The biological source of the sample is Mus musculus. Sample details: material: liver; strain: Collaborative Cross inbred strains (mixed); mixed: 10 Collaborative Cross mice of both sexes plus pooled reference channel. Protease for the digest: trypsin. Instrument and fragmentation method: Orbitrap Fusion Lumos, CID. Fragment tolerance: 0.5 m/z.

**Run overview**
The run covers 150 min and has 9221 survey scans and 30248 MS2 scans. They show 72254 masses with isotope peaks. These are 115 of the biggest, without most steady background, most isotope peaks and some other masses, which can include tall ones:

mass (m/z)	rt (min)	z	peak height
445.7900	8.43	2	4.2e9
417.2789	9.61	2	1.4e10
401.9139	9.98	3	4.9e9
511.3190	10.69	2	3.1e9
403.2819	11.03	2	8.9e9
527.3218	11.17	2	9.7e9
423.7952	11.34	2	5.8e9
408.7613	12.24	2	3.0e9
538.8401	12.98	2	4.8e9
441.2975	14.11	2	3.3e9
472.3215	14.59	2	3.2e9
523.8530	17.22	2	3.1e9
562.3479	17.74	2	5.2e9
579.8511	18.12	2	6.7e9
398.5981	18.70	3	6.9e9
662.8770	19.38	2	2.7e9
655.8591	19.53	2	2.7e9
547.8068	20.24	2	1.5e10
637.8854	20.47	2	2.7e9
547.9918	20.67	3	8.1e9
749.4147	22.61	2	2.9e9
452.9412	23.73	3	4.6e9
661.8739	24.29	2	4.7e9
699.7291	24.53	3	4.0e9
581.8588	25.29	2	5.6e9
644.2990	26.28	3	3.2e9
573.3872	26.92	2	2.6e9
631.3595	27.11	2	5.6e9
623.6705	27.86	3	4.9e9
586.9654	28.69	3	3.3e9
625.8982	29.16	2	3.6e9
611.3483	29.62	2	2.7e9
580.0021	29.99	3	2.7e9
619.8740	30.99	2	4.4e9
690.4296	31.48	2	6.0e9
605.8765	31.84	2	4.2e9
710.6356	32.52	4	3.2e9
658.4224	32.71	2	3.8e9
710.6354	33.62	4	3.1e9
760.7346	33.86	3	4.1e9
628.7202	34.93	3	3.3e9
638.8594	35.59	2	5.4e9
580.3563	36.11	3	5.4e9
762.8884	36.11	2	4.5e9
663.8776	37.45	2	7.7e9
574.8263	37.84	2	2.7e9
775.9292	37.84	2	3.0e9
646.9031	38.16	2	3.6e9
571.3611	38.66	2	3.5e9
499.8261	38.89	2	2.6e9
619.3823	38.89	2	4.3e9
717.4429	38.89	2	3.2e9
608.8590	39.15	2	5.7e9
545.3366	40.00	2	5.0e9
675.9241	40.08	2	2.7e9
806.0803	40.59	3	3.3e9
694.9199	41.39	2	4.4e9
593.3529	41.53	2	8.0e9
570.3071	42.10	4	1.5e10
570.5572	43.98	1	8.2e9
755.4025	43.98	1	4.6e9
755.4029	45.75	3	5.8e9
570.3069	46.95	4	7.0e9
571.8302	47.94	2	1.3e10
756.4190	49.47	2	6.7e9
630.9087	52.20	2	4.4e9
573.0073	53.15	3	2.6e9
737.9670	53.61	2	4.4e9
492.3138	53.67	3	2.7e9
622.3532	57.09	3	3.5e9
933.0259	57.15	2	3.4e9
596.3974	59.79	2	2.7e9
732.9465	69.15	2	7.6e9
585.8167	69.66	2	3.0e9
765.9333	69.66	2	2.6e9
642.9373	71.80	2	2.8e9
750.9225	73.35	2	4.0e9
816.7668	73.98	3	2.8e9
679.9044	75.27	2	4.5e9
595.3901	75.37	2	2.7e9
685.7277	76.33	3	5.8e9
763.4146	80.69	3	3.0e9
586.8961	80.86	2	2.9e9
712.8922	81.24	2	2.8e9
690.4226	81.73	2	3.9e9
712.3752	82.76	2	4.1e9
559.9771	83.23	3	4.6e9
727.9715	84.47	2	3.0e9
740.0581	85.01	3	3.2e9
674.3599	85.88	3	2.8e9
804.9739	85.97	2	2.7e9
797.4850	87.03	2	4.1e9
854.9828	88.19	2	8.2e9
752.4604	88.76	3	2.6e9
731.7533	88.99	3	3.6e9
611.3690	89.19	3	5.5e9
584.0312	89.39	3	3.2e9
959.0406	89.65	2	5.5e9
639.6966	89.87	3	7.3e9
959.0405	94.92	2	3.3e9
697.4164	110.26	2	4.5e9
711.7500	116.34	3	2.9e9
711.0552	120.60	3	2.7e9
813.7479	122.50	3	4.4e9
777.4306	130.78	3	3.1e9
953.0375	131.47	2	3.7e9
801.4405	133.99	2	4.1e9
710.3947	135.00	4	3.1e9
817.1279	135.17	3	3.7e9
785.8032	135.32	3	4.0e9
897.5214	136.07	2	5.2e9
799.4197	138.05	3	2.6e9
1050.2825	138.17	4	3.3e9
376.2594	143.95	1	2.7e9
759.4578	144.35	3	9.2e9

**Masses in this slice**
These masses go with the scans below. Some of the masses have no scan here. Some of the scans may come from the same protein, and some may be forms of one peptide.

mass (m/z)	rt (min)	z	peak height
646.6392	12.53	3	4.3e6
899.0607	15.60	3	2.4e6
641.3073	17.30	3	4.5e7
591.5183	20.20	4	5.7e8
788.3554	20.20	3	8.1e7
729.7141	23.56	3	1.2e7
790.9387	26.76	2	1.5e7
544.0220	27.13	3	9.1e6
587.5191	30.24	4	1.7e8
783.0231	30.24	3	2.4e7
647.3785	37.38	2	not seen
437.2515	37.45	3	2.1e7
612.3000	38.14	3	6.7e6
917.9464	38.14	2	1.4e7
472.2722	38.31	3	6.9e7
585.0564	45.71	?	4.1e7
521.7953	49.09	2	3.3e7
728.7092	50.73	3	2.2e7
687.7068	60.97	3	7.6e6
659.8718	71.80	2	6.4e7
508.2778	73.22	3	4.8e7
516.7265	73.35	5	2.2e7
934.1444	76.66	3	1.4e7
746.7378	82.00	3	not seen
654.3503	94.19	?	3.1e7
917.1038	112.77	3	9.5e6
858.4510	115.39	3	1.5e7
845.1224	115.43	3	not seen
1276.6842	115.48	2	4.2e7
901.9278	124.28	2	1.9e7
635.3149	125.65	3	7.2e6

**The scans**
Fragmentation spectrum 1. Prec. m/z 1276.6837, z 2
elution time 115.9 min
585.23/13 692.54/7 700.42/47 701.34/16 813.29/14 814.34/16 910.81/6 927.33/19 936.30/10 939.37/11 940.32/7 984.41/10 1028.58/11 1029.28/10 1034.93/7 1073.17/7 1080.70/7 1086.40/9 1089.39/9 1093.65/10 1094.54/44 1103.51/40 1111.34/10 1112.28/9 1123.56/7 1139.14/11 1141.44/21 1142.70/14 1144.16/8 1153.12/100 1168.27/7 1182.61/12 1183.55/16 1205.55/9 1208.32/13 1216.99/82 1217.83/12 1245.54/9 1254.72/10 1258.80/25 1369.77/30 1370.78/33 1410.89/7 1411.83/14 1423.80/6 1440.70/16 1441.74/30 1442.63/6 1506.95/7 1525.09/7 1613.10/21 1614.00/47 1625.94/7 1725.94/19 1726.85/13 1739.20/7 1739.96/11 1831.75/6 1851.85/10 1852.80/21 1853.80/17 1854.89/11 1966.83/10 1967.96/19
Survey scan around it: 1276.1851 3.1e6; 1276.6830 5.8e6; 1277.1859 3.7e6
Annotated peaks: {"y8": 939.37, "y10": 1111.34, "y11": 1182.61, "y13": 1410.89, "y17": 1851.85, "y18": 1966.83, "b4": 700.42, "b5": 813.29, "b6": 927.33, "b7": 1028.58, "b8": 1141.44, "b10": 1369.77, "b11": 1440.70, "b14": 1725.94, "b18^2": 1103.51, "b19^2": 1153.12, "b20^2": 1216.99, "b8-H2O": 1123.56, "b11-NH3": 1423.80, "y5 or b3": 585.23, "b4+i": 701.34, "y8+i": 940.32, "y10+i": 1112.28, "b14+i": 1726.85}
Top hit: [+229.1629]-NLQDINTLEVAGDIQLTHVQT via the M+1 peak
Assignment confidence: tentative, 60%
Other possibilities: [+229.1629]-NLQDINTLEVAGDIQ[+0.9840]LTHVQT, doubtful, 25%; [+229.1629]-NLQDINTLEVAGDIQLTHVQ[+0.9840]T, doubtful, 10%
Protein: Galectin-9 (Lgals9, O08573)

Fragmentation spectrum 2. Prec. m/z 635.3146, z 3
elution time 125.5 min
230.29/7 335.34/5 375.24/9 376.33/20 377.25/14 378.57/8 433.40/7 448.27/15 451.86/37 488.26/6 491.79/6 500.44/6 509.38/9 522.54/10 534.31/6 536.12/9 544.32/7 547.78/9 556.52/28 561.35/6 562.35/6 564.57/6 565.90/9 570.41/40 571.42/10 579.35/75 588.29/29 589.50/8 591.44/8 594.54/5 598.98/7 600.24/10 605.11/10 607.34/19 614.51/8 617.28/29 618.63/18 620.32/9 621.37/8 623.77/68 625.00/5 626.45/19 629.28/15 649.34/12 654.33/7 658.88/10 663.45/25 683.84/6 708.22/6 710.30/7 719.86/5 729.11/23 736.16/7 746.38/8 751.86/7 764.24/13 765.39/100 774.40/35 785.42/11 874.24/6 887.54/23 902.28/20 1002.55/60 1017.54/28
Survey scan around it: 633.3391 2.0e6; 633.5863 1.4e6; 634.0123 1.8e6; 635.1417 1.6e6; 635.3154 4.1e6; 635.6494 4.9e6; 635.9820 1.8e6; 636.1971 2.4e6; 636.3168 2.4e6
Annotated peaks: {"y3": 448.27, "y4": 579.35, "y5": 765.39, "y6^2": 451.86, "y7": 1017.54, "y7^2": 509.38, "y8^2": 565.90, "y9^2": 658.88, "y11^2": 764.24, "b3": 588.29, "b4": 774.40, "b5": 887.54, "b6": 1002.55, "b7^2": 570.41, "b8^2": 663.45, "b9^2": 729.11, "b10^2": 785.42, "y7-H2O^2": 500.44, "b8-H2O^2": 654.33, "b9-H2O^2": 719.86}
Top hit: [+229.1629]-FPNWLDHWMLC[+57.0215]R
Assignment confidence: confident, 99%
Protein: Metalloreductase STEAP4 (Steap4, Q923B6)

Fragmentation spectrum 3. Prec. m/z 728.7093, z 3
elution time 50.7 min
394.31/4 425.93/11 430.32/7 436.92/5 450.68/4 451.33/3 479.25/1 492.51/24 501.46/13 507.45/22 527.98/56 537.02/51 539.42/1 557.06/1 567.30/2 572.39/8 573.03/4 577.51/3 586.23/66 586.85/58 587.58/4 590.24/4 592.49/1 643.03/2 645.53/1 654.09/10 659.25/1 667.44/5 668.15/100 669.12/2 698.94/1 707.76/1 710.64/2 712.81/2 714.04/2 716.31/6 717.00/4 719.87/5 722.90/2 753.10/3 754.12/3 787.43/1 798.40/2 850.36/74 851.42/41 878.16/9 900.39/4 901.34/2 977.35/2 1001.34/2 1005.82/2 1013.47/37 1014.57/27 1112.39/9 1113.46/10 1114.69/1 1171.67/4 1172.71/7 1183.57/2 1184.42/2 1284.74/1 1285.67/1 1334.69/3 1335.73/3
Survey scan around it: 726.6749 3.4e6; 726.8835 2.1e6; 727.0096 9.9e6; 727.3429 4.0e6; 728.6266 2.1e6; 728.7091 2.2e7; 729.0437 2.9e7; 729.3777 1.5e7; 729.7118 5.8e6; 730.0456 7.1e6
Annotated peaks: {"y4": 430.32, "y5": 590.24, "y7": 850.36, "y7^2": 425.93, "y8": 1013.47, "y8^2": 507.45, "y9": 1112.39, "y10": 1183.57, "b5^2": 394.31, "b6": 900.39, "b6^2": 450.68, "b7^2": 501.46, "b8^2": 537.02, "b9": 1171.67, "b9^2": 586.23, "b10": 1334.69, "b10^2": 668.15, "b11^2": 716.31, "b13^2": 878.16, "y5-H2O": 572.39, "b7-H2O^2": 492.51, "b8-H2O^2": 527.98, "b9-H2O^2": 577.51, "y7+i": 851.42, "b6+i": 901.34, "y8+i": 1014.57}
Top hit: [+229.1629]-SHLYGITAVYPYC[+57.0215]PTGR
Assignment confidence: confident, 99%
Protein: Nidogen-2 (Nid2, O88322)

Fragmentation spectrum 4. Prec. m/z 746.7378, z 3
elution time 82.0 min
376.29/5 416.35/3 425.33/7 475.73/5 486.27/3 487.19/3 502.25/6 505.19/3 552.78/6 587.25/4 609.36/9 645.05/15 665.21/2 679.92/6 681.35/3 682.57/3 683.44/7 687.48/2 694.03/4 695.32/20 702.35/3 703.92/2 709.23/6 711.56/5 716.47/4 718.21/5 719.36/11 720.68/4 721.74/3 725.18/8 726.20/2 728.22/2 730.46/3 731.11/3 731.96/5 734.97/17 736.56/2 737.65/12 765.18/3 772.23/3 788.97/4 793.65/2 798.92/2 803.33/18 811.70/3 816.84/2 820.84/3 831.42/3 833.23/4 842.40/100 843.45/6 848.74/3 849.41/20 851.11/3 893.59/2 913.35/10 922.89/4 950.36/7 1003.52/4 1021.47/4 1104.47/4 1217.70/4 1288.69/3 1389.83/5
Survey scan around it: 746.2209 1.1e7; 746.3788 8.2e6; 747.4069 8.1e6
Annotated peaks: {"y1": 376.29, "y5": 849.41, "y6": 950.36, "y7": 1021.47, "b5": 803.33, "b8": 1104.47, "b8^2": 552.78, "b9": 1217.70, "b9^2": 609.36, "b10": 1288.69, "b10^2": 645.05, "b11": 1389.83, "b11^2": 695.32, "y5-H2O": 831.42, "y7-H2O": 1003.52, "b12-H2O^2": 734.97}
Top hit: [+229.1629]-C[+57.0215]NSVLPGFIATPM[+15.9949]TQK[+229.1629]
Assignment confidence: fairly confident, 90%
Protein: (3R)-3-hydroxyacyl-CoA dehydrogenase (Hsd17b8, P50171)

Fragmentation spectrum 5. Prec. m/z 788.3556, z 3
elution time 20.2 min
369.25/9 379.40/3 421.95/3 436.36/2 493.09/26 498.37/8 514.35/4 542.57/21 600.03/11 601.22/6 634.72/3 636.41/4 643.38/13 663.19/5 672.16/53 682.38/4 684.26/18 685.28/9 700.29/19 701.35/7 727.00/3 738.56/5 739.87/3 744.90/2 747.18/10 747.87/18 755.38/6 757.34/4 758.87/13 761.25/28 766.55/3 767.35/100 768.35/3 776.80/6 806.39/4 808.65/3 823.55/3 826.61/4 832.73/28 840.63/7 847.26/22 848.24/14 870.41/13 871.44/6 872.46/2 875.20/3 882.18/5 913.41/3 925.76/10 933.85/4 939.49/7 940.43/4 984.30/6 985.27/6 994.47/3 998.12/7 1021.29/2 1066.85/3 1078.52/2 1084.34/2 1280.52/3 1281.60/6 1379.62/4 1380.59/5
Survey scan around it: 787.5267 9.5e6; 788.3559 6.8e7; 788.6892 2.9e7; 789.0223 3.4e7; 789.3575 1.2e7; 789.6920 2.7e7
Annotated peaks: {"y3": 369.25, "y5": 684.26, "y6": 847.26, "y7": 984.30, "y9^2": 600.03, "y10^2": 643.38, "y11^2": 672.16, "y12^2": 747.18, "y14^2": 832.73, "y16^2": 925.76, "b2": 514.35, "b4": 700.29, "b5": 757.34, "b6": 870.41, "b8": 1078.52, "b10": 1280.52, "b11": 1379.62, "b12^2": 758.87, "b15^2": 998.12, "b4-H2O": 682.38, "y4 or y12^3": 498.37, "y5+i": 685.28, "b4+i": 701.35, "y6+i": 848.24, "b6+i": 871.44}
Top hit: [+229.1629]-M[+15.9949]HSVGIC[+47.9847]GSDVHYWEHGR
Assignment confidence: fairly confident, 85%
Protein: Sorbitol dehydrogenase (Sord, Q64442)

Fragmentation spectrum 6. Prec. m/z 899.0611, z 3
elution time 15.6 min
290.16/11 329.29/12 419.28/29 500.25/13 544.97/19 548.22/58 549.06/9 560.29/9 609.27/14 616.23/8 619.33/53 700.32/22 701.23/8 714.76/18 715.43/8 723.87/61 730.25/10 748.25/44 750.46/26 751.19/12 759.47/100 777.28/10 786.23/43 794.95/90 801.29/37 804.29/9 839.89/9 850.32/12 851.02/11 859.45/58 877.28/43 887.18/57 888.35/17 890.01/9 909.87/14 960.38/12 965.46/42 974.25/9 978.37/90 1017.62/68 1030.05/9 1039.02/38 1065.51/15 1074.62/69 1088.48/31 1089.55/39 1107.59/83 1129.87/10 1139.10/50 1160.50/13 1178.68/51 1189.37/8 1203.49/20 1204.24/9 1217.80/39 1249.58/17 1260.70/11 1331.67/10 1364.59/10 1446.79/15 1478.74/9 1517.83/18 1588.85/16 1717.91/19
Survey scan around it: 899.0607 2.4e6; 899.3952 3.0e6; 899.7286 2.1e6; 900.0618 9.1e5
Annotated peaks: {"y2": 290.16, "y3": 419.28, "y4": 548.22, "y5": 619.33, "y6": 748.25, "y7": 877.28, "y8": 978.37, "y9": 1107.59, "y10": 1178.68, "y11": 1249.58, "y12": 1364.59, "y13": 1478.74, "y14^2": 804.29, "y15^2": 839.89, "b1": 329.29, "b5": 700.32, "b6": 801.29, "b8": 1017.62, "b9": 1088.48, "b9^2": 544.97, "b10": 1217.80, "b10^2": 609.27, "b11": 1331.67, "b12": 1446.79, "b12^2": 723.87, "b13": 1517.83, "b13^2": 759.47, "b14": 1588.85, "b14^2": 794.95, "b15": 1717.91, "b15^2": 859.45, "b16^2": 909.87, "b17^2": 974.25, "b18^2": 1039.02, "b19^2": 1074.62, "b20^2": 1139.10, "b21^2": 1203.49, "y6-H2O": 730.25, "y8-H2O": 960.38, "y10-H2O": 1160.50, "y11-H2O^2": 616.23, "b12-H2O^2": 714.76, "b13-H2O^2": 750.46, "b15-H2O^2": 850.32, "b17-H2O^2": 965.46, "b18-H2O^2": 1030.05, "b19-H2O^2": 1065.51, "a10": 1189.37, "y4+i": 549.06, "b5+i": 701.23}
Top hit: [+229.1629]-VAGNETSEAENDAAETEEAEEDR
Assignment confidence: confident, 99%
Protein: Thyroid hormone-inducible hepatic protein (Thrsp, Q62264)

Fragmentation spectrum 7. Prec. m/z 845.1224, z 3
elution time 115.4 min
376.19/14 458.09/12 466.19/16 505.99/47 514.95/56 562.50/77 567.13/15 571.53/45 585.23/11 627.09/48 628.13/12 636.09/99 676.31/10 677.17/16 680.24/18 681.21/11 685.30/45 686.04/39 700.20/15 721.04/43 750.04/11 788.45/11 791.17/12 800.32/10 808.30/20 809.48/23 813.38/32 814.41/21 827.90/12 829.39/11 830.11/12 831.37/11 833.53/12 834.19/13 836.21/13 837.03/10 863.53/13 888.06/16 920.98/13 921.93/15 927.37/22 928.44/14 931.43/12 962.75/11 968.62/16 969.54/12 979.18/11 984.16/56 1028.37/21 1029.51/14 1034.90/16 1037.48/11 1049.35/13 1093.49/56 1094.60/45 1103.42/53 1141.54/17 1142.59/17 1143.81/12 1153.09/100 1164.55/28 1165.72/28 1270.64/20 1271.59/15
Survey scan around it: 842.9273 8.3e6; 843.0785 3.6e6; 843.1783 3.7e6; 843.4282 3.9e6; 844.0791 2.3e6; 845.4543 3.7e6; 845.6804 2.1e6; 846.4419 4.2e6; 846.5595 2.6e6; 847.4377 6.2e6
Annotated peaks: {"y4": 466.19, "y5": 567.13, "y6": 680.24, "y7": 808.30, "y10": 1093.49, "y11": 1164.55, "b3": 585.23, "b4": 700.20, "b5": 813.38, "b7": 1028.37, "b8": 1141.54, "b9": 1270.64, "b10^2": 685.30, "b11^2": 721.04, "b14^2": 863.53, "b16^2": 984.16, "b18^2": 1103.42, "b19^2": 1153.09, "b10-H2O^2": 676.31, "b6 or b15^2": 927.37, "b5+i": 814.41, "b7+i": 1029.51, "y10+i": 1094.60, "b9+i": 1271.59}
Top hit: [+229.1629]-NLQDINTLEVAGDIQLTHVQT[-18.0106]
Assignment confidence: leaning, 80%
Other possibilities: [+229.1629]-NLQDINTLEVAGDIQLT[-18.0106]HVQT, doubtful, 5%
Protein: Galectin-9 (Lgals9, O08573)

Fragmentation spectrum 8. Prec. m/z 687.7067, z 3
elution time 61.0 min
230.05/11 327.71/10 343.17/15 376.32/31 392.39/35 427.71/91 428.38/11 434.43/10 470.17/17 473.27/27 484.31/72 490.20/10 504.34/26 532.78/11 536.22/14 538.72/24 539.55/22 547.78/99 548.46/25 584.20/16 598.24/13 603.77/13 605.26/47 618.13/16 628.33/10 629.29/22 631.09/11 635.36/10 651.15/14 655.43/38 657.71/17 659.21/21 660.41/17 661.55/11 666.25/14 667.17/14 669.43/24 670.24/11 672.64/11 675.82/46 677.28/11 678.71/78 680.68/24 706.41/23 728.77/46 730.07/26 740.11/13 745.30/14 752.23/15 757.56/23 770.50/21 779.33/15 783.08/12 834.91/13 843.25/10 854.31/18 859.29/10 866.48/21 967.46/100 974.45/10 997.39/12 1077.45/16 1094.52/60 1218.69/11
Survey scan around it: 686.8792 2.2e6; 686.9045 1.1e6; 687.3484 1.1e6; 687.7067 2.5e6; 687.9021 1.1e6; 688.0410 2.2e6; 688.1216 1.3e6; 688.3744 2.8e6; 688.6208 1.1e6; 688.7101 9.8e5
Annotated peaks: {"y1": 376.32, "y2": 504.34, "y3": 605.26, "y4": 752.23, "y5": 866.48, "y6": 997.39, "y7": 1094.52, "y7^2": 547.78, "b4^2": 327.71, "b5^2": 392.39, "b6": 854.31, "b6^2": 427.71, "b7": 967.46, "b7^2": 484.31, "b8^2": 532.78, "b9^2": 598.24, "b10^2": 655.43, "b11^2": 728.77, "b12^2": 779.33, "b13^2": 843.25, "b12-H2O^2": 770.50}
Top hit: [+229.1629]-MVGHEALPMNFTQK[+229.1629]
Assignment confidence: confident, 99%
Protein: Ig-like domain-containing protein (Q9DCD9)

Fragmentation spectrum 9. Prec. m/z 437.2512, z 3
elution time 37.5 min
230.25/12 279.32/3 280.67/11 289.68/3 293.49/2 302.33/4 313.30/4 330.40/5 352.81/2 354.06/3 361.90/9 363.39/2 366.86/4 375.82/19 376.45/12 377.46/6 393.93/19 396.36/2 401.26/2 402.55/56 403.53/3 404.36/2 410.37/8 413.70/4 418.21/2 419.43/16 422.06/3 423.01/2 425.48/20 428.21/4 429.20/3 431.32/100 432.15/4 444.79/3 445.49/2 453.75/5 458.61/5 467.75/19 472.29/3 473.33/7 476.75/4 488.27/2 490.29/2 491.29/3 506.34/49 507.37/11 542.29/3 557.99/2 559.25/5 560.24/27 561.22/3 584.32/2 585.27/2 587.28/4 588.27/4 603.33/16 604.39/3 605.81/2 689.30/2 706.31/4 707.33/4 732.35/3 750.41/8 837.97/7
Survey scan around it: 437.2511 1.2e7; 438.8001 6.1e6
Annotated peaks: {"y1": 376.45, "y5^2": 402.55, "b2": 506.34, "b4": 706.31, "y5-H2O^2": 393.93, "b6^2 or y6^2": 467.75, "prec-H2O^3": 431.32, "b2+i": 507.37}
Top hit: [+229.1629]-FEEAVEK[+229.1629]
Assignment confidence: tentative, 40%
Other possibilities: [+229.1629]-M[+15.9949]ISEIDK[+229.1629], doubtful, 20%

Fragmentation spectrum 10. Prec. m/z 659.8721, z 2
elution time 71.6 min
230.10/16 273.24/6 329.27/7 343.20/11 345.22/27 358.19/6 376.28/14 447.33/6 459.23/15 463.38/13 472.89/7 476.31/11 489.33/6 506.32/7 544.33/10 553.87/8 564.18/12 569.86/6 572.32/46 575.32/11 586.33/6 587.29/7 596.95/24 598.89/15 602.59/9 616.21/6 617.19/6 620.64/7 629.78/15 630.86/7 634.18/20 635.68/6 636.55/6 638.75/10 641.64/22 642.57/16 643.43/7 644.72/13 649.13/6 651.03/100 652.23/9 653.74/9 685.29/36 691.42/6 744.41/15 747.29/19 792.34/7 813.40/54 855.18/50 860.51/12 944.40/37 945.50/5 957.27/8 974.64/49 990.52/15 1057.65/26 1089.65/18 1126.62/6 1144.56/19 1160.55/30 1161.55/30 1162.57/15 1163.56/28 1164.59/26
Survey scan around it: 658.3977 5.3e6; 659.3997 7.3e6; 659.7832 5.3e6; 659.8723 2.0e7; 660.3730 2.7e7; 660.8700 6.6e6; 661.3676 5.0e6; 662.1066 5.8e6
Annotated peaks: {"y4": 506.32, "y5": 634.18, "y6": 747.29, "y7": 860.51, "y8": 974.64, "b1": 345.22, "b2": 459.23, "b3": 572.32, "b4": 685.29, "b5": 813.40, "b6": 944.40, "b7": 1057.65, "b8": 1144.56, "y3-NH3": 358.19, "y4-NH3": 489.33, "y5-H2O": 616.21, "y5-NH3": 617.19, "b8-H2O": 1126.62, "a3": 544.33, "prec-H2O^2": 651.03, "b6+i": 945.50}
Top hit: [+229.1629]-DNLIQMLSR
Assignment confidence: confident, 99%
Protein: NLR family member X1 (Nlrx1, Q3TL44)

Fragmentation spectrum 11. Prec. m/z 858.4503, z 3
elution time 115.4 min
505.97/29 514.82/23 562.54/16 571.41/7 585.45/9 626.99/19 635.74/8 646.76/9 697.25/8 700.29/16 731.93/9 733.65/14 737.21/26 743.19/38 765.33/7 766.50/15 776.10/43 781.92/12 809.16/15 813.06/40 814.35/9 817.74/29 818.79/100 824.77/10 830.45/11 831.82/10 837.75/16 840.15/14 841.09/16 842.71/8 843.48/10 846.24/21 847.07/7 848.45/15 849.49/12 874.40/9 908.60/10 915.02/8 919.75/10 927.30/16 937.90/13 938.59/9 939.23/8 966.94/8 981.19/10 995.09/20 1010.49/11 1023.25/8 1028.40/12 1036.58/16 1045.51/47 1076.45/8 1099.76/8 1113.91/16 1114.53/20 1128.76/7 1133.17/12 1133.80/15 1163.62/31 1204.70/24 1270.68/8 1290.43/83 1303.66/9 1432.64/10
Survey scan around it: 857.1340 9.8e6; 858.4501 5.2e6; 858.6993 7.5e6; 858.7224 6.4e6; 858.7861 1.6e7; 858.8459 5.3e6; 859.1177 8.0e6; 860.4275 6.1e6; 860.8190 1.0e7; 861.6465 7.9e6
Annotated peaks: {"y9": 1076.45, "y11": 1204.70, "y12": 1303.66, "y13": 1432.64, "b4": 700.29, "b6": 927.30, "b7": 1028.40, "b8^2": 571.41, "b9": 1270.68, "b13^2": 817.74, "b14^2": 874.40, "b15^2": 938.59, "b17^2": 1045.51, "b18^2": 1114.53, "b19^2": 1163.62, "b7-H2O": 1010.49, "b17-H2O^2": 1036.58, "b3 or y5": 585.45, "y18^2 or b16^2": 995.09}
Top hit: [+229.1629]-NLQDINTLEVAGDIQLTHVQT with a sodium ion in place of a proton (+21.982 Da) (unlocalised)
Assignment confidence: fairly confident, 90%
Protein: Galectin-9 (Lgals9, O08573)

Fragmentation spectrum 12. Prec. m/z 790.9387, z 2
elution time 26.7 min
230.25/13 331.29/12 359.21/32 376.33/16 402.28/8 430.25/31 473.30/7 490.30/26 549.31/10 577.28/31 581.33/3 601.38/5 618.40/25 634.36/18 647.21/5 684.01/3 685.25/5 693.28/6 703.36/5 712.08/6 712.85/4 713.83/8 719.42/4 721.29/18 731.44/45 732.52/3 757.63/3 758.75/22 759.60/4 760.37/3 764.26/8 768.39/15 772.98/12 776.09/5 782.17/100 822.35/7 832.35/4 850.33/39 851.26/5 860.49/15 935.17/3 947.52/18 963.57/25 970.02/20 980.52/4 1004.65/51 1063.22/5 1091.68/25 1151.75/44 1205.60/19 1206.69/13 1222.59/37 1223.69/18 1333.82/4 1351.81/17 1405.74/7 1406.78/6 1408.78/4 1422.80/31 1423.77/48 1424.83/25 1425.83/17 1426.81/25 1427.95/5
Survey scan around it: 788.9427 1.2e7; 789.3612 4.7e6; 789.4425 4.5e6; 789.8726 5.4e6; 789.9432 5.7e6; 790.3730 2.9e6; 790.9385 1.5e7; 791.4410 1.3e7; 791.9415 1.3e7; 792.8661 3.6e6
Annotated peaks: {"y1": 376.33, "y2": 490.30, "y3": 618.40, "y4": 731.44, "y5": 860.49, "y6": 947.52, "y7": 1004.65, "y8": 1151.75, "y9": 1222.59, "b1": 359.21, "b2": 430.25, "b3": 577.28, "b4": 634.36, "b5": 721.29, "b6": 850.33, "b7": 963.57, "b8": 1091.68, "b9": 1205.60, "y2-NH3": 473.30, "y3-NH3": 601.38, "b5-H2O": 703.36, "b6-H2O": 832.35, "a1": 331.29, "a2": 402.28, "a3": 549.31, "a5": 693.28, "a6": 822.35, "prec-H2O^2": 782.17, "y4+i": 732.52, "b6+i": 851.26, "b9+i": 1206.69, "y9+i": 1223.69}
Top hit: [+229.1629]-EAFGSELQNK[+229.1629]
Assignment confidence: confident, 99%
Protein: Nondiscriminating glutamyl-tRNA synthetase EARS2, mitochondrial (Ears2, Q9CXJ1)

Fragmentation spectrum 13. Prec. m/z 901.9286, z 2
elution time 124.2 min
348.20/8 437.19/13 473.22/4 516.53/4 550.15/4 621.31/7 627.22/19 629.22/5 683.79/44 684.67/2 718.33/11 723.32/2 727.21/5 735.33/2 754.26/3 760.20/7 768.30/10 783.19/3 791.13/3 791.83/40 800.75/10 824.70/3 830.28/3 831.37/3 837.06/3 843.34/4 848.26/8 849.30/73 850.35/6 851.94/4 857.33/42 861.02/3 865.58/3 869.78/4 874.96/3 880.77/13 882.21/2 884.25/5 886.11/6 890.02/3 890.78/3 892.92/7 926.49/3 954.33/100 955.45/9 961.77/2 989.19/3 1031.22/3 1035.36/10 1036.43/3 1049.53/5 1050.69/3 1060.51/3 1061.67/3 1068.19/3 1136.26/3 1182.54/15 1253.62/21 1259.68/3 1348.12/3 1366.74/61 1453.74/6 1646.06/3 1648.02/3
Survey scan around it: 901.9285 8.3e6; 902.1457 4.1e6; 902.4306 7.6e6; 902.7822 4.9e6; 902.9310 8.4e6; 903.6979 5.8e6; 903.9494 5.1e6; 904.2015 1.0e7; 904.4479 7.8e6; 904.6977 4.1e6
Annotated peaks: {"y4": 437.19, "y5": 550.15, "y6": 621.31, "y8": 849.30, "y9": 1035.36, "b4": 768.30, "b5": 954.33, "b7": 1182.54, "b8": 1253.62, "b9": 1366.74, "b10": 1453.74, "y8-H2O": 831.37, "a5": 926.49, "prec-H2O^2": 892.92, "y8+i": 850.35, "b5+i": 955.45, "y9+i": 1036.43}
Top hit: [+229.1629]-YC[+57.0215]NTWPMAISM[+15.9949]LA
Assignment confidence: confident, 99%
Protein: Sorbitol dehydrogenase (Sord, Q64442)

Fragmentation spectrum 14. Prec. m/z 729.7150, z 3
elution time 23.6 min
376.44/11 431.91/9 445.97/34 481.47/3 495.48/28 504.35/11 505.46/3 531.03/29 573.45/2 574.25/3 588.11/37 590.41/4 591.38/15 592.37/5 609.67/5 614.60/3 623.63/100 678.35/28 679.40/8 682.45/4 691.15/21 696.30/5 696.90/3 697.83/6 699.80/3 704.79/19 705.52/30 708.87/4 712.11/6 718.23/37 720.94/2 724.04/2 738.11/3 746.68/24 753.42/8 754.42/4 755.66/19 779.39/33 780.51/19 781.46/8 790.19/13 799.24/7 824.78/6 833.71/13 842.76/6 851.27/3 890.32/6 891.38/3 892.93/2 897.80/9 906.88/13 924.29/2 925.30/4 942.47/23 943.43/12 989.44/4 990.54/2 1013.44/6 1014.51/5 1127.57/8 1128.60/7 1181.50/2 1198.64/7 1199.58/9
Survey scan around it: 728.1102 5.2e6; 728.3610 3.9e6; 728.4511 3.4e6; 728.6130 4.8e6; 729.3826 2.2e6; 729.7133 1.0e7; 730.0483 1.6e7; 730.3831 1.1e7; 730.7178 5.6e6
Annotated peaks: {"y2": 504.35, "y3": 591.38, "y4": 678.35, "y5": 779.39, "y6": 942.47, "y8": 1127.57, "y9": 1198.64, "y11^2": 718.23, "b3": 590.41, "b4": 753.42, "b5^2": 445.97, "b6": 989.44, "b6^2": 495.48, "b7^2": 531.03, "b8^2": 588.11, "b9^2": 623.63, "b10^2": 704.79, "b11^2": 755.66, "b14^2": 906.88, "y2+i": 505.46, "y3+i": 592.37, "y4+i": 679.40, "b4+i": 754.42, "y5+i": 780.51, "y6+i": 943.43, "b6+i": 990.54, "y8+i": 1128.60}
Top hit: [+229.1629]-C[+57.0215]LSYHVANAYTSSQK[+229.1629]
Assignment confidence: confident, 99%
Protein: Torsin-1A-interacting protein 2 (Tor1aip2, Q8BYU6)

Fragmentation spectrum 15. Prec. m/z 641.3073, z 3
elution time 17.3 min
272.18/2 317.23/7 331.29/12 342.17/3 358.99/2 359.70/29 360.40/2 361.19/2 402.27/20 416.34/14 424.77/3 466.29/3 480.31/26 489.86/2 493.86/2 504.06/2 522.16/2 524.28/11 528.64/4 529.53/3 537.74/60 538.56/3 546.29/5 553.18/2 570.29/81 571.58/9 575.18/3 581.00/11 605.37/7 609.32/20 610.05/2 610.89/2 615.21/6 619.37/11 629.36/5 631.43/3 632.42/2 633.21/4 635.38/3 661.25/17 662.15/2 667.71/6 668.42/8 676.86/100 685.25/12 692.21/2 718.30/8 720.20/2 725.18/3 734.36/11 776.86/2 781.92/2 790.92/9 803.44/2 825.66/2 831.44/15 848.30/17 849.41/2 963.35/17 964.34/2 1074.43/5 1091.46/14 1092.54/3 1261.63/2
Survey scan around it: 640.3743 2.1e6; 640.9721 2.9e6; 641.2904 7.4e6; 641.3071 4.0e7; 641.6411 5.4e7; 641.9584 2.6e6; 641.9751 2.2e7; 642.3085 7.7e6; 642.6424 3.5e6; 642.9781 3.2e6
Annotated peaks: {"y2": 272.18, "y5": 570.29, "y6": 685.25, "y7": 848.30, "y7^2": 424.77, "y8": 963.35, "y9": 1091.46, "y9^2": 546.29, "y11": 1261.63, "y11^2": 631.43, "b2": 524.28, "b3": 661.25, "b3^2": 331.29, "b4": 718.30, "b4^2": 359.70, "b5": 831.44, "b6^2": 480.31, "b7^2": 537.74, "b8^2": 619.37, "b9^2": 676.86, "y3-NH3": 342.17, "y5-NH3": 553.18, "a3": 633.21, "a5": 803.44, "b5^2 or y7-NH3^2": 416.34, "b3+i": 662.15, "y7+i": 849.41, "y8+i": 964.34, "y9+i": 1092.54}
Top hit: [+229.1629]-MYHGIQDYDPNSPR
Assignment confidence: confident, 99%
Protein: Phytanoyl-CoA dioxygenase, peroxisomal (Phyh, O35386)

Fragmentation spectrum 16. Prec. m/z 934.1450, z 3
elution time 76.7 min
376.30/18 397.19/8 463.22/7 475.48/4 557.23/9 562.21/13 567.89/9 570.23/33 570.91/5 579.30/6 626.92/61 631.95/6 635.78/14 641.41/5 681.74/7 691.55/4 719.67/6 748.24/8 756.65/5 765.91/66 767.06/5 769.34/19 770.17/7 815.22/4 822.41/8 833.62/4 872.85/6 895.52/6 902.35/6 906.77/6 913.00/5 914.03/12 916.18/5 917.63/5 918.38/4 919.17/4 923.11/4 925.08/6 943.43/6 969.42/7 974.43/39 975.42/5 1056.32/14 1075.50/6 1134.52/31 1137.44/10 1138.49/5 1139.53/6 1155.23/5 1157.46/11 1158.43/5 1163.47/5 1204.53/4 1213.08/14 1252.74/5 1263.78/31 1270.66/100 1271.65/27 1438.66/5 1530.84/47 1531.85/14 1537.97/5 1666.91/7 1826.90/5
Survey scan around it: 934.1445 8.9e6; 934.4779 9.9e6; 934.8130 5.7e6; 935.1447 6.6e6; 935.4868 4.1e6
Annotated peaks: {"y1": 376.30, "y3": 562.21, "y5": 748.24, "y7": 974.43, "y8": 1134.52, "y8^2": 567.89, "y9": 1263.78, "y10^2": 681.74, "y12": 1530.84, "y12^2": 765.91, "y13^2": 822.41, "y14^2": 872.85, "b3": 641.41, "b5": 815.22, "b6": 943.43, "b7": 1056.32, "b8": 1157.46, "b9": 1270.66, "b9^2": 635.78, "b11": 1438.66, "b12^2": 769.34, "b13": 1666.91, "b14": 1826.90, "b14^2": 914.03, "b19^2": 1163.47, "b20^2": 1213.08, "b8-H2O": 1139.53, "y7+i": 975.42, "b8+i": 1158.43, "b9+i": 1271.65, "y12+i": 1531.85}
Top hit: [+229.1629]-YTM[+15.9949]SSQLTLPAVEC[+57.0215]PEGESVK[+229.1629]
Assignment confidence: confident, 99%
Protein: Ig-like domain-containing protein (Q9DCD9)

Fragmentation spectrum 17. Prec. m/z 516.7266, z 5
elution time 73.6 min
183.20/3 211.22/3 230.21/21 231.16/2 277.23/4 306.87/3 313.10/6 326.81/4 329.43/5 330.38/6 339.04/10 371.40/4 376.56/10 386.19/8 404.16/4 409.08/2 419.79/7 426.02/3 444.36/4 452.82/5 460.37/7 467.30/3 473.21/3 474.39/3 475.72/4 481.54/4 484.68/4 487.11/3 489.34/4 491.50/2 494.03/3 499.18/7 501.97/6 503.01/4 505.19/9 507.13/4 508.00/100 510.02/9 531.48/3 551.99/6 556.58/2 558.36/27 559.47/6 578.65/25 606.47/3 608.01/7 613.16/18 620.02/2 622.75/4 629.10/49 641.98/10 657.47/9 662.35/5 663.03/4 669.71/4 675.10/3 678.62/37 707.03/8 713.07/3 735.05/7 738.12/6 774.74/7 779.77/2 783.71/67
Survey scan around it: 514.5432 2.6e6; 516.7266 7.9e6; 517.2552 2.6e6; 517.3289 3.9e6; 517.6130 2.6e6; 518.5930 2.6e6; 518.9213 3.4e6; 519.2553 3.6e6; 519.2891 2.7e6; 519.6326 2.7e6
Annotated peaks: {"y1": 376.56, "y2": 505.19, "y6^2": 510.02, "y7^2": 578.65, "y8^2": 629.10, "y9^2": 678.62, "y11^2": 783.71, "y12^3": 641.98, "b2": 444.36, "b3": 558.36, "b4": 657.47, "b5^2": 508.00, "b7^2": 613.16, "b3+i": 559.47}
Top hit: [+229.1629]-TLNVK[+229.1629]PLVTHRFPLEK[+229.1629]
Assignment confidence: confident, 99%
Protein: Sorbitol dehydrogenase (Sord, Q64442)

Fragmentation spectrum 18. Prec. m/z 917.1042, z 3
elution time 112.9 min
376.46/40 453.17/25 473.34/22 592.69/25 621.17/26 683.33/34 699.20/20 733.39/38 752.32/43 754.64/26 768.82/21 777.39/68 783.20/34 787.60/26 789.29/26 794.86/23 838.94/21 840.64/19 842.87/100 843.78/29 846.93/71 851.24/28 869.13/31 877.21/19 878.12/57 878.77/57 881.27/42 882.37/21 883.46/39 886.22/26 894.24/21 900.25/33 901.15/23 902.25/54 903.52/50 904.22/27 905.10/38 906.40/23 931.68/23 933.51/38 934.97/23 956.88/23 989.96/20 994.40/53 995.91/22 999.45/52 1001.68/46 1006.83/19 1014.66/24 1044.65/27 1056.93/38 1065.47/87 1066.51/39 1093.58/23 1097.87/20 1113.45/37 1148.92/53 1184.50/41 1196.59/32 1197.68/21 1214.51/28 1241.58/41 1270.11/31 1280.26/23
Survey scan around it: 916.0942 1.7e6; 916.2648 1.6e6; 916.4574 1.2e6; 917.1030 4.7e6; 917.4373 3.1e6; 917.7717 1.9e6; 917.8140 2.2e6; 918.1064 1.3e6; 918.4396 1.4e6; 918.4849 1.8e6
Annotated peaks: {"y3": 453.17, "y6": 752.32, "y7": 881.27, "y8": 994.40, "y9": 1065.47, "y10": 1196.59, "y14^2": 783.20, "b4": 683.33, "b6": 883.46, "b9": 1184.50, "b9^2": 592.69, "b10": 1241.58, "b10^2": 621.17, "b13^2": 777.39, "b14^2": 842.87, "b15^2": 878.77, "b16^2": 934.97, "b17^2": 999.45, "b18^2": 1056.93, "b19^2": 1113.45, "b20^2": 1148.92, "b21^2": 1214.51, "b13-NH3^2 or b13-H2O^2": 768.82, "y7+i": 882.37, "y9+i": 1066.51, "y10+i": 1197.68}
Top hit: [+229.1629]-HC[+57.0215]GVSIGEDGPSQMALEDLAMFR
Assignment confidence: confident, 99%
Protein: Transketolase (Tkt, P40142)

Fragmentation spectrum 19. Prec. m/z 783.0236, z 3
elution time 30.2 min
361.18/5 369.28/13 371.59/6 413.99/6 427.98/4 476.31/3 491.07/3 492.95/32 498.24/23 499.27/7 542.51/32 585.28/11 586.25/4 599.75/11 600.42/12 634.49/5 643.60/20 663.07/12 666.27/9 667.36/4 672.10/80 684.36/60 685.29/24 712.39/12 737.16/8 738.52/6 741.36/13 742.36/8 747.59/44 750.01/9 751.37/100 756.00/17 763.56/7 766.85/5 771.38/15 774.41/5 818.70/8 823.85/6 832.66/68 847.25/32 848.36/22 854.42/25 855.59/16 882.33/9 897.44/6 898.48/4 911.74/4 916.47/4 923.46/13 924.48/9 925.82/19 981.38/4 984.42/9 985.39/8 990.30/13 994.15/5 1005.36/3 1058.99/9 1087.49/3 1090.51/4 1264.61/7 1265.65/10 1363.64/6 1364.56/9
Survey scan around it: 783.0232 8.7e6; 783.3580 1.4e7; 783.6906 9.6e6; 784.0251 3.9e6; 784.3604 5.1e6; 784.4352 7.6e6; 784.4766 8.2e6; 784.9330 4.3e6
Relative to scan 5, this peptide measures about 16.00 Da lighter. The peaks in common include scan 5's y3, y6, y7, y9^2, y10^2, y11^2 and y12^2. Moved by the same mass, divided by the ion's charge: scan 5's b5 to 741.36, b6 to 854.42, b10 to 1264.61, b11 to 1363.64, b15^2 to 990.30.
Annotated peaks: {"y3": 369.28, "y6": 847.25, "y7": 984.42, "y7^2": 492.95, "y8^2": 542.51, "y9^2": 599.75, "y10^2": 643.60, "y11^2": 672.10, "y12^2": 747.59, "y15^2": 882.33, "y17^2": 994.15, "b1": 361.18, "b3": 585.28, "b5": 741.36, "b6": 854.42, "b7": 1005.36, "b10": 1264.61, "b11": 1363.64, "b15^2": 990.30, "y4 or b2": 498.24, "y17^3 or y11-H2O^2": 663.07, "y5-H2O or b4-H2O": 666.27, "b4 or y5": 684.36, "y14^2 or b13^2": 832.66, "y16^2 or b14^2": 925.82, "b3+i": 586.25, "y6+i": 848.36, "b6+i": 855.59}
Top hit: [+229.1629]-MHSVGIC[+47.9847]GSDVHYWEHGR
Assignment confidence: fairly confident, 90%
Protein: Sorbitol dehydrogenase (Sord, Q64442)

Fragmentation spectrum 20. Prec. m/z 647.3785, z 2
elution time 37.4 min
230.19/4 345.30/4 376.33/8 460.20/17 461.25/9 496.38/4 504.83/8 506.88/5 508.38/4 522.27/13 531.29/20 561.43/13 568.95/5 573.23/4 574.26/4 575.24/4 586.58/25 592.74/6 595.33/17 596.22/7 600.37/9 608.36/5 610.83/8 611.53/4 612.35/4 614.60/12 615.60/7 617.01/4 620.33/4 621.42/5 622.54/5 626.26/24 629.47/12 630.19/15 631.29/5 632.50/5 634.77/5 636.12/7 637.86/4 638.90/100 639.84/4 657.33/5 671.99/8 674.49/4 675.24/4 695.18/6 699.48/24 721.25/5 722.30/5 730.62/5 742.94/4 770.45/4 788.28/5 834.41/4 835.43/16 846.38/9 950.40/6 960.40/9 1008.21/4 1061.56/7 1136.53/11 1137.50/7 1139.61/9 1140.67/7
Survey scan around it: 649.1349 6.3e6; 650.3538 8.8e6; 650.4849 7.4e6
Annotated peaks: {"y1": 376.33, "y3": 620.33, "y5": 834.41, "b1": 345.30, "b2": 460.20, "b3": 573.23, "b4": 674.49}
Top hit: [+229.1629]-DDLTIMK[+229.1629]
Assignment confidence: fairly confident, 95%
Protein: Glycogen [starch] synthase, liver (Gys2, Q8VCB3)

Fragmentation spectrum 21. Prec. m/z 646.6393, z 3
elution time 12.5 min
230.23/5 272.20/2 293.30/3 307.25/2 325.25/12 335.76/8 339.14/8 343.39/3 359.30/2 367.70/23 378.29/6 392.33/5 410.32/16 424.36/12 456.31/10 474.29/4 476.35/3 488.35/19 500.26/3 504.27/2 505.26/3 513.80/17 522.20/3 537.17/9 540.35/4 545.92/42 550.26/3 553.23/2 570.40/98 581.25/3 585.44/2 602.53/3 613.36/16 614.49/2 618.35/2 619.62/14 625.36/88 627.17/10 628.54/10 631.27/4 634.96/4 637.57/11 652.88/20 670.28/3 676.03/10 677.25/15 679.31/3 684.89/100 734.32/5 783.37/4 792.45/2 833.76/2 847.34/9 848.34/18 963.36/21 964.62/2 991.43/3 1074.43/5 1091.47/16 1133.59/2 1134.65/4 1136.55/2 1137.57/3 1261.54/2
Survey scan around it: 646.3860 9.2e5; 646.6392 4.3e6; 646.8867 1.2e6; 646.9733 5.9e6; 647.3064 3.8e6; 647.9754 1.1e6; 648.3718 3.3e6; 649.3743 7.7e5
Against scan 15, this peptide measures about 16.00 Da heavier. Shared peaks include scan 15's y2, y5, y7, y8, y9, y11 and y11^2. Shifted by that mass, divided by the ion's charge: that scan's b2 to 540.35, b3 to 677.25, b3^2 to 339.14, b4 to 734.32, b4^2 to 367.70.
Annotated peaks: {"y2": 272.20, "y3": 359.30, "y5": 570.40, "y7": 848.34, "y8": 963.36, "y9": 1091.47, "y11": 1261.54, "y11^2": 631.27, "b2": 540.35, "b3": 677.25, "b3^2": 339.14, "b4": 734.32, "b4^2": 367.70, "b5": 847.34, "b5^2": 424.36, "b6^2": 488.35, "b7^2": 545.92, "b8^2": 627.17, "b9^2": 684.89, "b12^2": 833.76, "y5-NH3": 553.23, "y9-NH3": 1074.43, "b2-H2O": 522.20, "b9-H2O^2": 676.03}
Top hit: [+229.1629]-M[+15.9949]YHGIQDYDPNSPR
Assignment confidence: confident, 99%
Protein: Phytanoyl-CoA dioxygenase, peroxisomal (Phyh, O35386)

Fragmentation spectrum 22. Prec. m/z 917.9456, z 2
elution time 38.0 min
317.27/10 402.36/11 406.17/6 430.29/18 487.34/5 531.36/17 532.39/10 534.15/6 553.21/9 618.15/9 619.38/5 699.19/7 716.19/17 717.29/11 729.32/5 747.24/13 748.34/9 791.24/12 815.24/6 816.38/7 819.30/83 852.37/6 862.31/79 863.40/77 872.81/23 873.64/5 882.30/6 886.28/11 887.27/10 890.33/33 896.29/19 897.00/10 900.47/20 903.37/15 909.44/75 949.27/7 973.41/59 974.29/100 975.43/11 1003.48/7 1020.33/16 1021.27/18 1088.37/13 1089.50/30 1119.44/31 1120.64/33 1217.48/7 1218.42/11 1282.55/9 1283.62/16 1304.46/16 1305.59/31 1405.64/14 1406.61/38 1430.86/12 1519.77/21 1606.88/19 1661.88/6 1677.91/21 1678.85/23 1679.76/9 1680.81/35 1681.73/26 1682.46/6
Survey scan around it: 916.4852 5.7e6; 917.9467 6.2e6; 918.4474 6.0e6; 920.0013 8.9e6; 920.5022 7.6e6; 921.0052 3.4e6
Annotated peaks: {"y3": 406.17, "y4": 553.21, "y5": 716.19, "y6": 815.24, "y7": 886.28, "y8": 973.41, "y8^2": 487.34, "y9": 1088.37, "y10": 1217.48, "y11": 1304.46, "y12": 1405.64, "b1": 317.27, "b2": 430.29, "b3": 531.36, "b4": 618.15, "b5": 747.24, "b6": 862.31, "b7": 949.27, "b8": 1020.33, "b9": 1119.44, "b10": 1282.55, "y5-NH3": 699.19, "b5-H2O": 729.32, "b8-NH3": 1003.48, "a2": 402.36}
Top hit: [+229.1629]-SLTSEDSAVYFC[+57.0215]AR
Assignment confidence: confident, 99%
Protein: Ig-like domain-containing protein (Q9DCD9) (or a close relative)

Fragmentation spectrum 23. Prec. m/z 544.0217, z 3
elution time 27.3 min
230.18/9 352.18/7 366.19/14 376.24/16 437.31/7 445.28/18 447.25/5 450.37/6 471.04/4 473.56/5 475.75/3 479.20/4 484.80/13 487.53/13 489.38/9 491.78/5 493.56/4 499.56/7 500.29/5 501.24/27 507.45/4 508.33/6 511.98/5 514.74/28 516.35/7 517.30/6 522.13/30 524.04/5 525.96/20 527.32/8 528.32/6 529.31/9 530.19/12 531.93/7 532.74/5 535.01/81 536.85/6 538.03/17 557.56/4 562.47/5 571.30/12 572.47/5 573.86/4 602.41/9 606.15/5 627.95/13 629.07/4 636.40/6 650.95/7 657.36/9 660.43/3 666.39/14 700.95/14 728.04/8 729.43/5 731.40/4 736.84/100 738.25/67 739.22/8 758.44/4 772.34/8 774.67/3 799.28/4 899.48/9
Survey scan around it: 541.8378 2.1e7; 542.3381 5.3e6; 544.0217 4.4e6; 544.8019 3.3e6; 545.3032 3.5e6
Annotated peaks: {"y1": 376.24, "y2": 489.38, "y3": 602.41, "y8^2": 657.36, "b6^2": 514.74, "b7^2": 571.30, "b8^2": 627.95, "y4^2 or b3^2": 366.19, "y6 or b5": 899.48, "prec-H2O^3": 538.03}
Top hit: [+229.1629]-SGK[+229.1629]PAELLK[+229.1629]
Assignment confidence: fairly confident, 90%
Protein: Transketolase (Tkt, P40142)

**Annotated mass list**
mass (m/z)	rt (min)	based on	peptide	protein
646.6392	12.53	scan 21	[+229.1629]-M[+15.9949]YHGIQDYDPNSPR	Phyh
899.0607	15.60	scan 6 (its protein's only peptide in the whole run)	[+229.1629]-VAGNETSEAENDAAETEEAEEDR	Thrsp (rests on one peptide)
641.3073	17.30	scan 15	[+229.1629]-MYHGIQDYDPNSPR	Phyh
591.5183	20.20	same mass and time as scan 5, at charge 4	[+229.1629]-M[+15.9949]HSVGIC[+47.9847]GSDVHYWEHGR	Sord
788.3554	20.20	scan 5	[+229.1629]-M[+15.9949]HSVGIC[+47.9847]GSDVHYWEHGR	Sord
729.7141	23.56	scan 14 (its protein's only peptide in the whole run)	[+229.1629]-C[+57.0215]LSYHVANAYTSSQK[+229.1629]	Tor1aip2 (rests on one peptide)
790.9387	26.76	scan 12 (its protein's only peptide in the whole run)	[+229.1629]-EAFGSELQNK[+229.1629]	Ears2 (rests on one peptide)
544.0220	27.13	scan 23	[+229.1629]-SGK[+229.1629]PAELLK[+229.1629]	Tkt
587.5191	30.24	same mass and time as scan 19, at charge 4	[+229.1629]-MHSVGIC[+47.9847]GSDVHYWEHGR	Sord
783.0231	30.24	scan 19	[+229.1629]-MHSVGIC[+47.9847]GSDVHYWEHGR	Sord
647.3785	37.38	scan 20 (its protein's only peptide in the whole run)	[+229.1629]-DDLTIMK[+229.1629]	Gys2 (rests on one peptide)
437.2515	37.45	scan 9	[+229.1629]-FEEAVEK[+229.1629] (only a guess)	-
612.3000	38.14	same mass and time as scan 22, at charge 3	[+229.1629]-SLTSEDSAVYFC[+57.0215]AR	Ig-like domain-containing protein (Q9DCD9) (or a close relative)
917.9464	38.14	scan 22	[+229.1629]-SLTSEDSAVYFC[+57.0215]AR	Ig-like domain-containing protein (Q9DCD9) (or a close relative)
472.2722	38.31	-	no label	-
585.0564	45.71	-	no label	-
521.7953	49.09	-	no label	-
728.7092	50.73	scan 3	[+229.1629]-SHLYGITAVYPYC[+57.0215]PTGR	Nid2
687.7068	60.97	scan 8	[+229.1629]-MVGHEALPMNFTQK[+229.1629]	Ig-like domain-containing protein (Q9DCD9)
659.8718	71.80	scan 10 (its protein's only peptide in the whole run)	[+229.1629]-DNLIQMLSR	Nlrx1 (rests on one peptide)
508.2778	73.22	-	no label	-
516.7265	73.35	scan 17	[+229.1629]-TLNVK[+229.1629]PLVTHRFPLEK[+229.1629]	Sord
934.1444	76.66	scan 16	[+229.1629]-YTM[+15.9949]SSQLTLPAVEC[+57.0215]PEGESVK[+229.1629]	Ig-like domain-containing protein (Q9DCD9)
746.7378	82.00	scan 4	[+229.1629]-C[+57.0215]NSVLPGFIATPM[+15.9949]TQK[+229.1629]	Hsd17b8
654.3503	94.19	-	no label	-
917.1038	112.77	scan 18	[+229.1629]-HC[+57.0215]GVSIGEDGPSQMALEDLAMFR	Tkt
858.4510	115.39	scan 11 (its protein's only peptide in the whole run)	[+229.1629]-NLQDINTLEVAGDIQLTHVQT and a sodium ion in place of a proton (+21.982 Da), position not fixed by the fragments	Lgals9 (rests on one peptide)
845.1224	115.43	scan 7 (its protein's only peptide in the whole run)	[+229.1629]-NLQDINTLEVAGDIQLTHVQT[-18.0106] (site uncertain)	Lgals9 (rests on one peptide)
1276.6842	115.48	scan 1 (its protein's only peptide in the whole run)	[+229.1629]-NLQDINTLEVAGDIQLTHVQT via the M+1 peak (uncertain)	Lgals9 (rests on one peptide)
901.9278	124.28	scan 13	[+229.1629]-YC[+57.0215]NTWPMAISM[+15.9949]LA	Sord
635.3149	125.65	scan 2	[+229.1629]-FPNWLDHWMLC[+57.0215]R	Steap4

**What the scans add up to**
- Scans 5, 13, 17 and 19: 3 peptides of Sorbitol dehydrogenase (Sord, Q64442). These scans cover residues 39-56, 300-312 and 315-330 of its 357 residues.
- Scans 8, 16 and 22: 3 peptides of Ig-like domain-containing protein (Q9DCD9). These scans cover residues 47-60, 145-165 and 387-400 of its 426 residues. 1 of the peptides could also come from a close relative.
- Scans 18 and 23: 2 peptides of Transketolase (Tkt, P40142). These scans cover residues 416-438 and 595-603 of its 623 residues.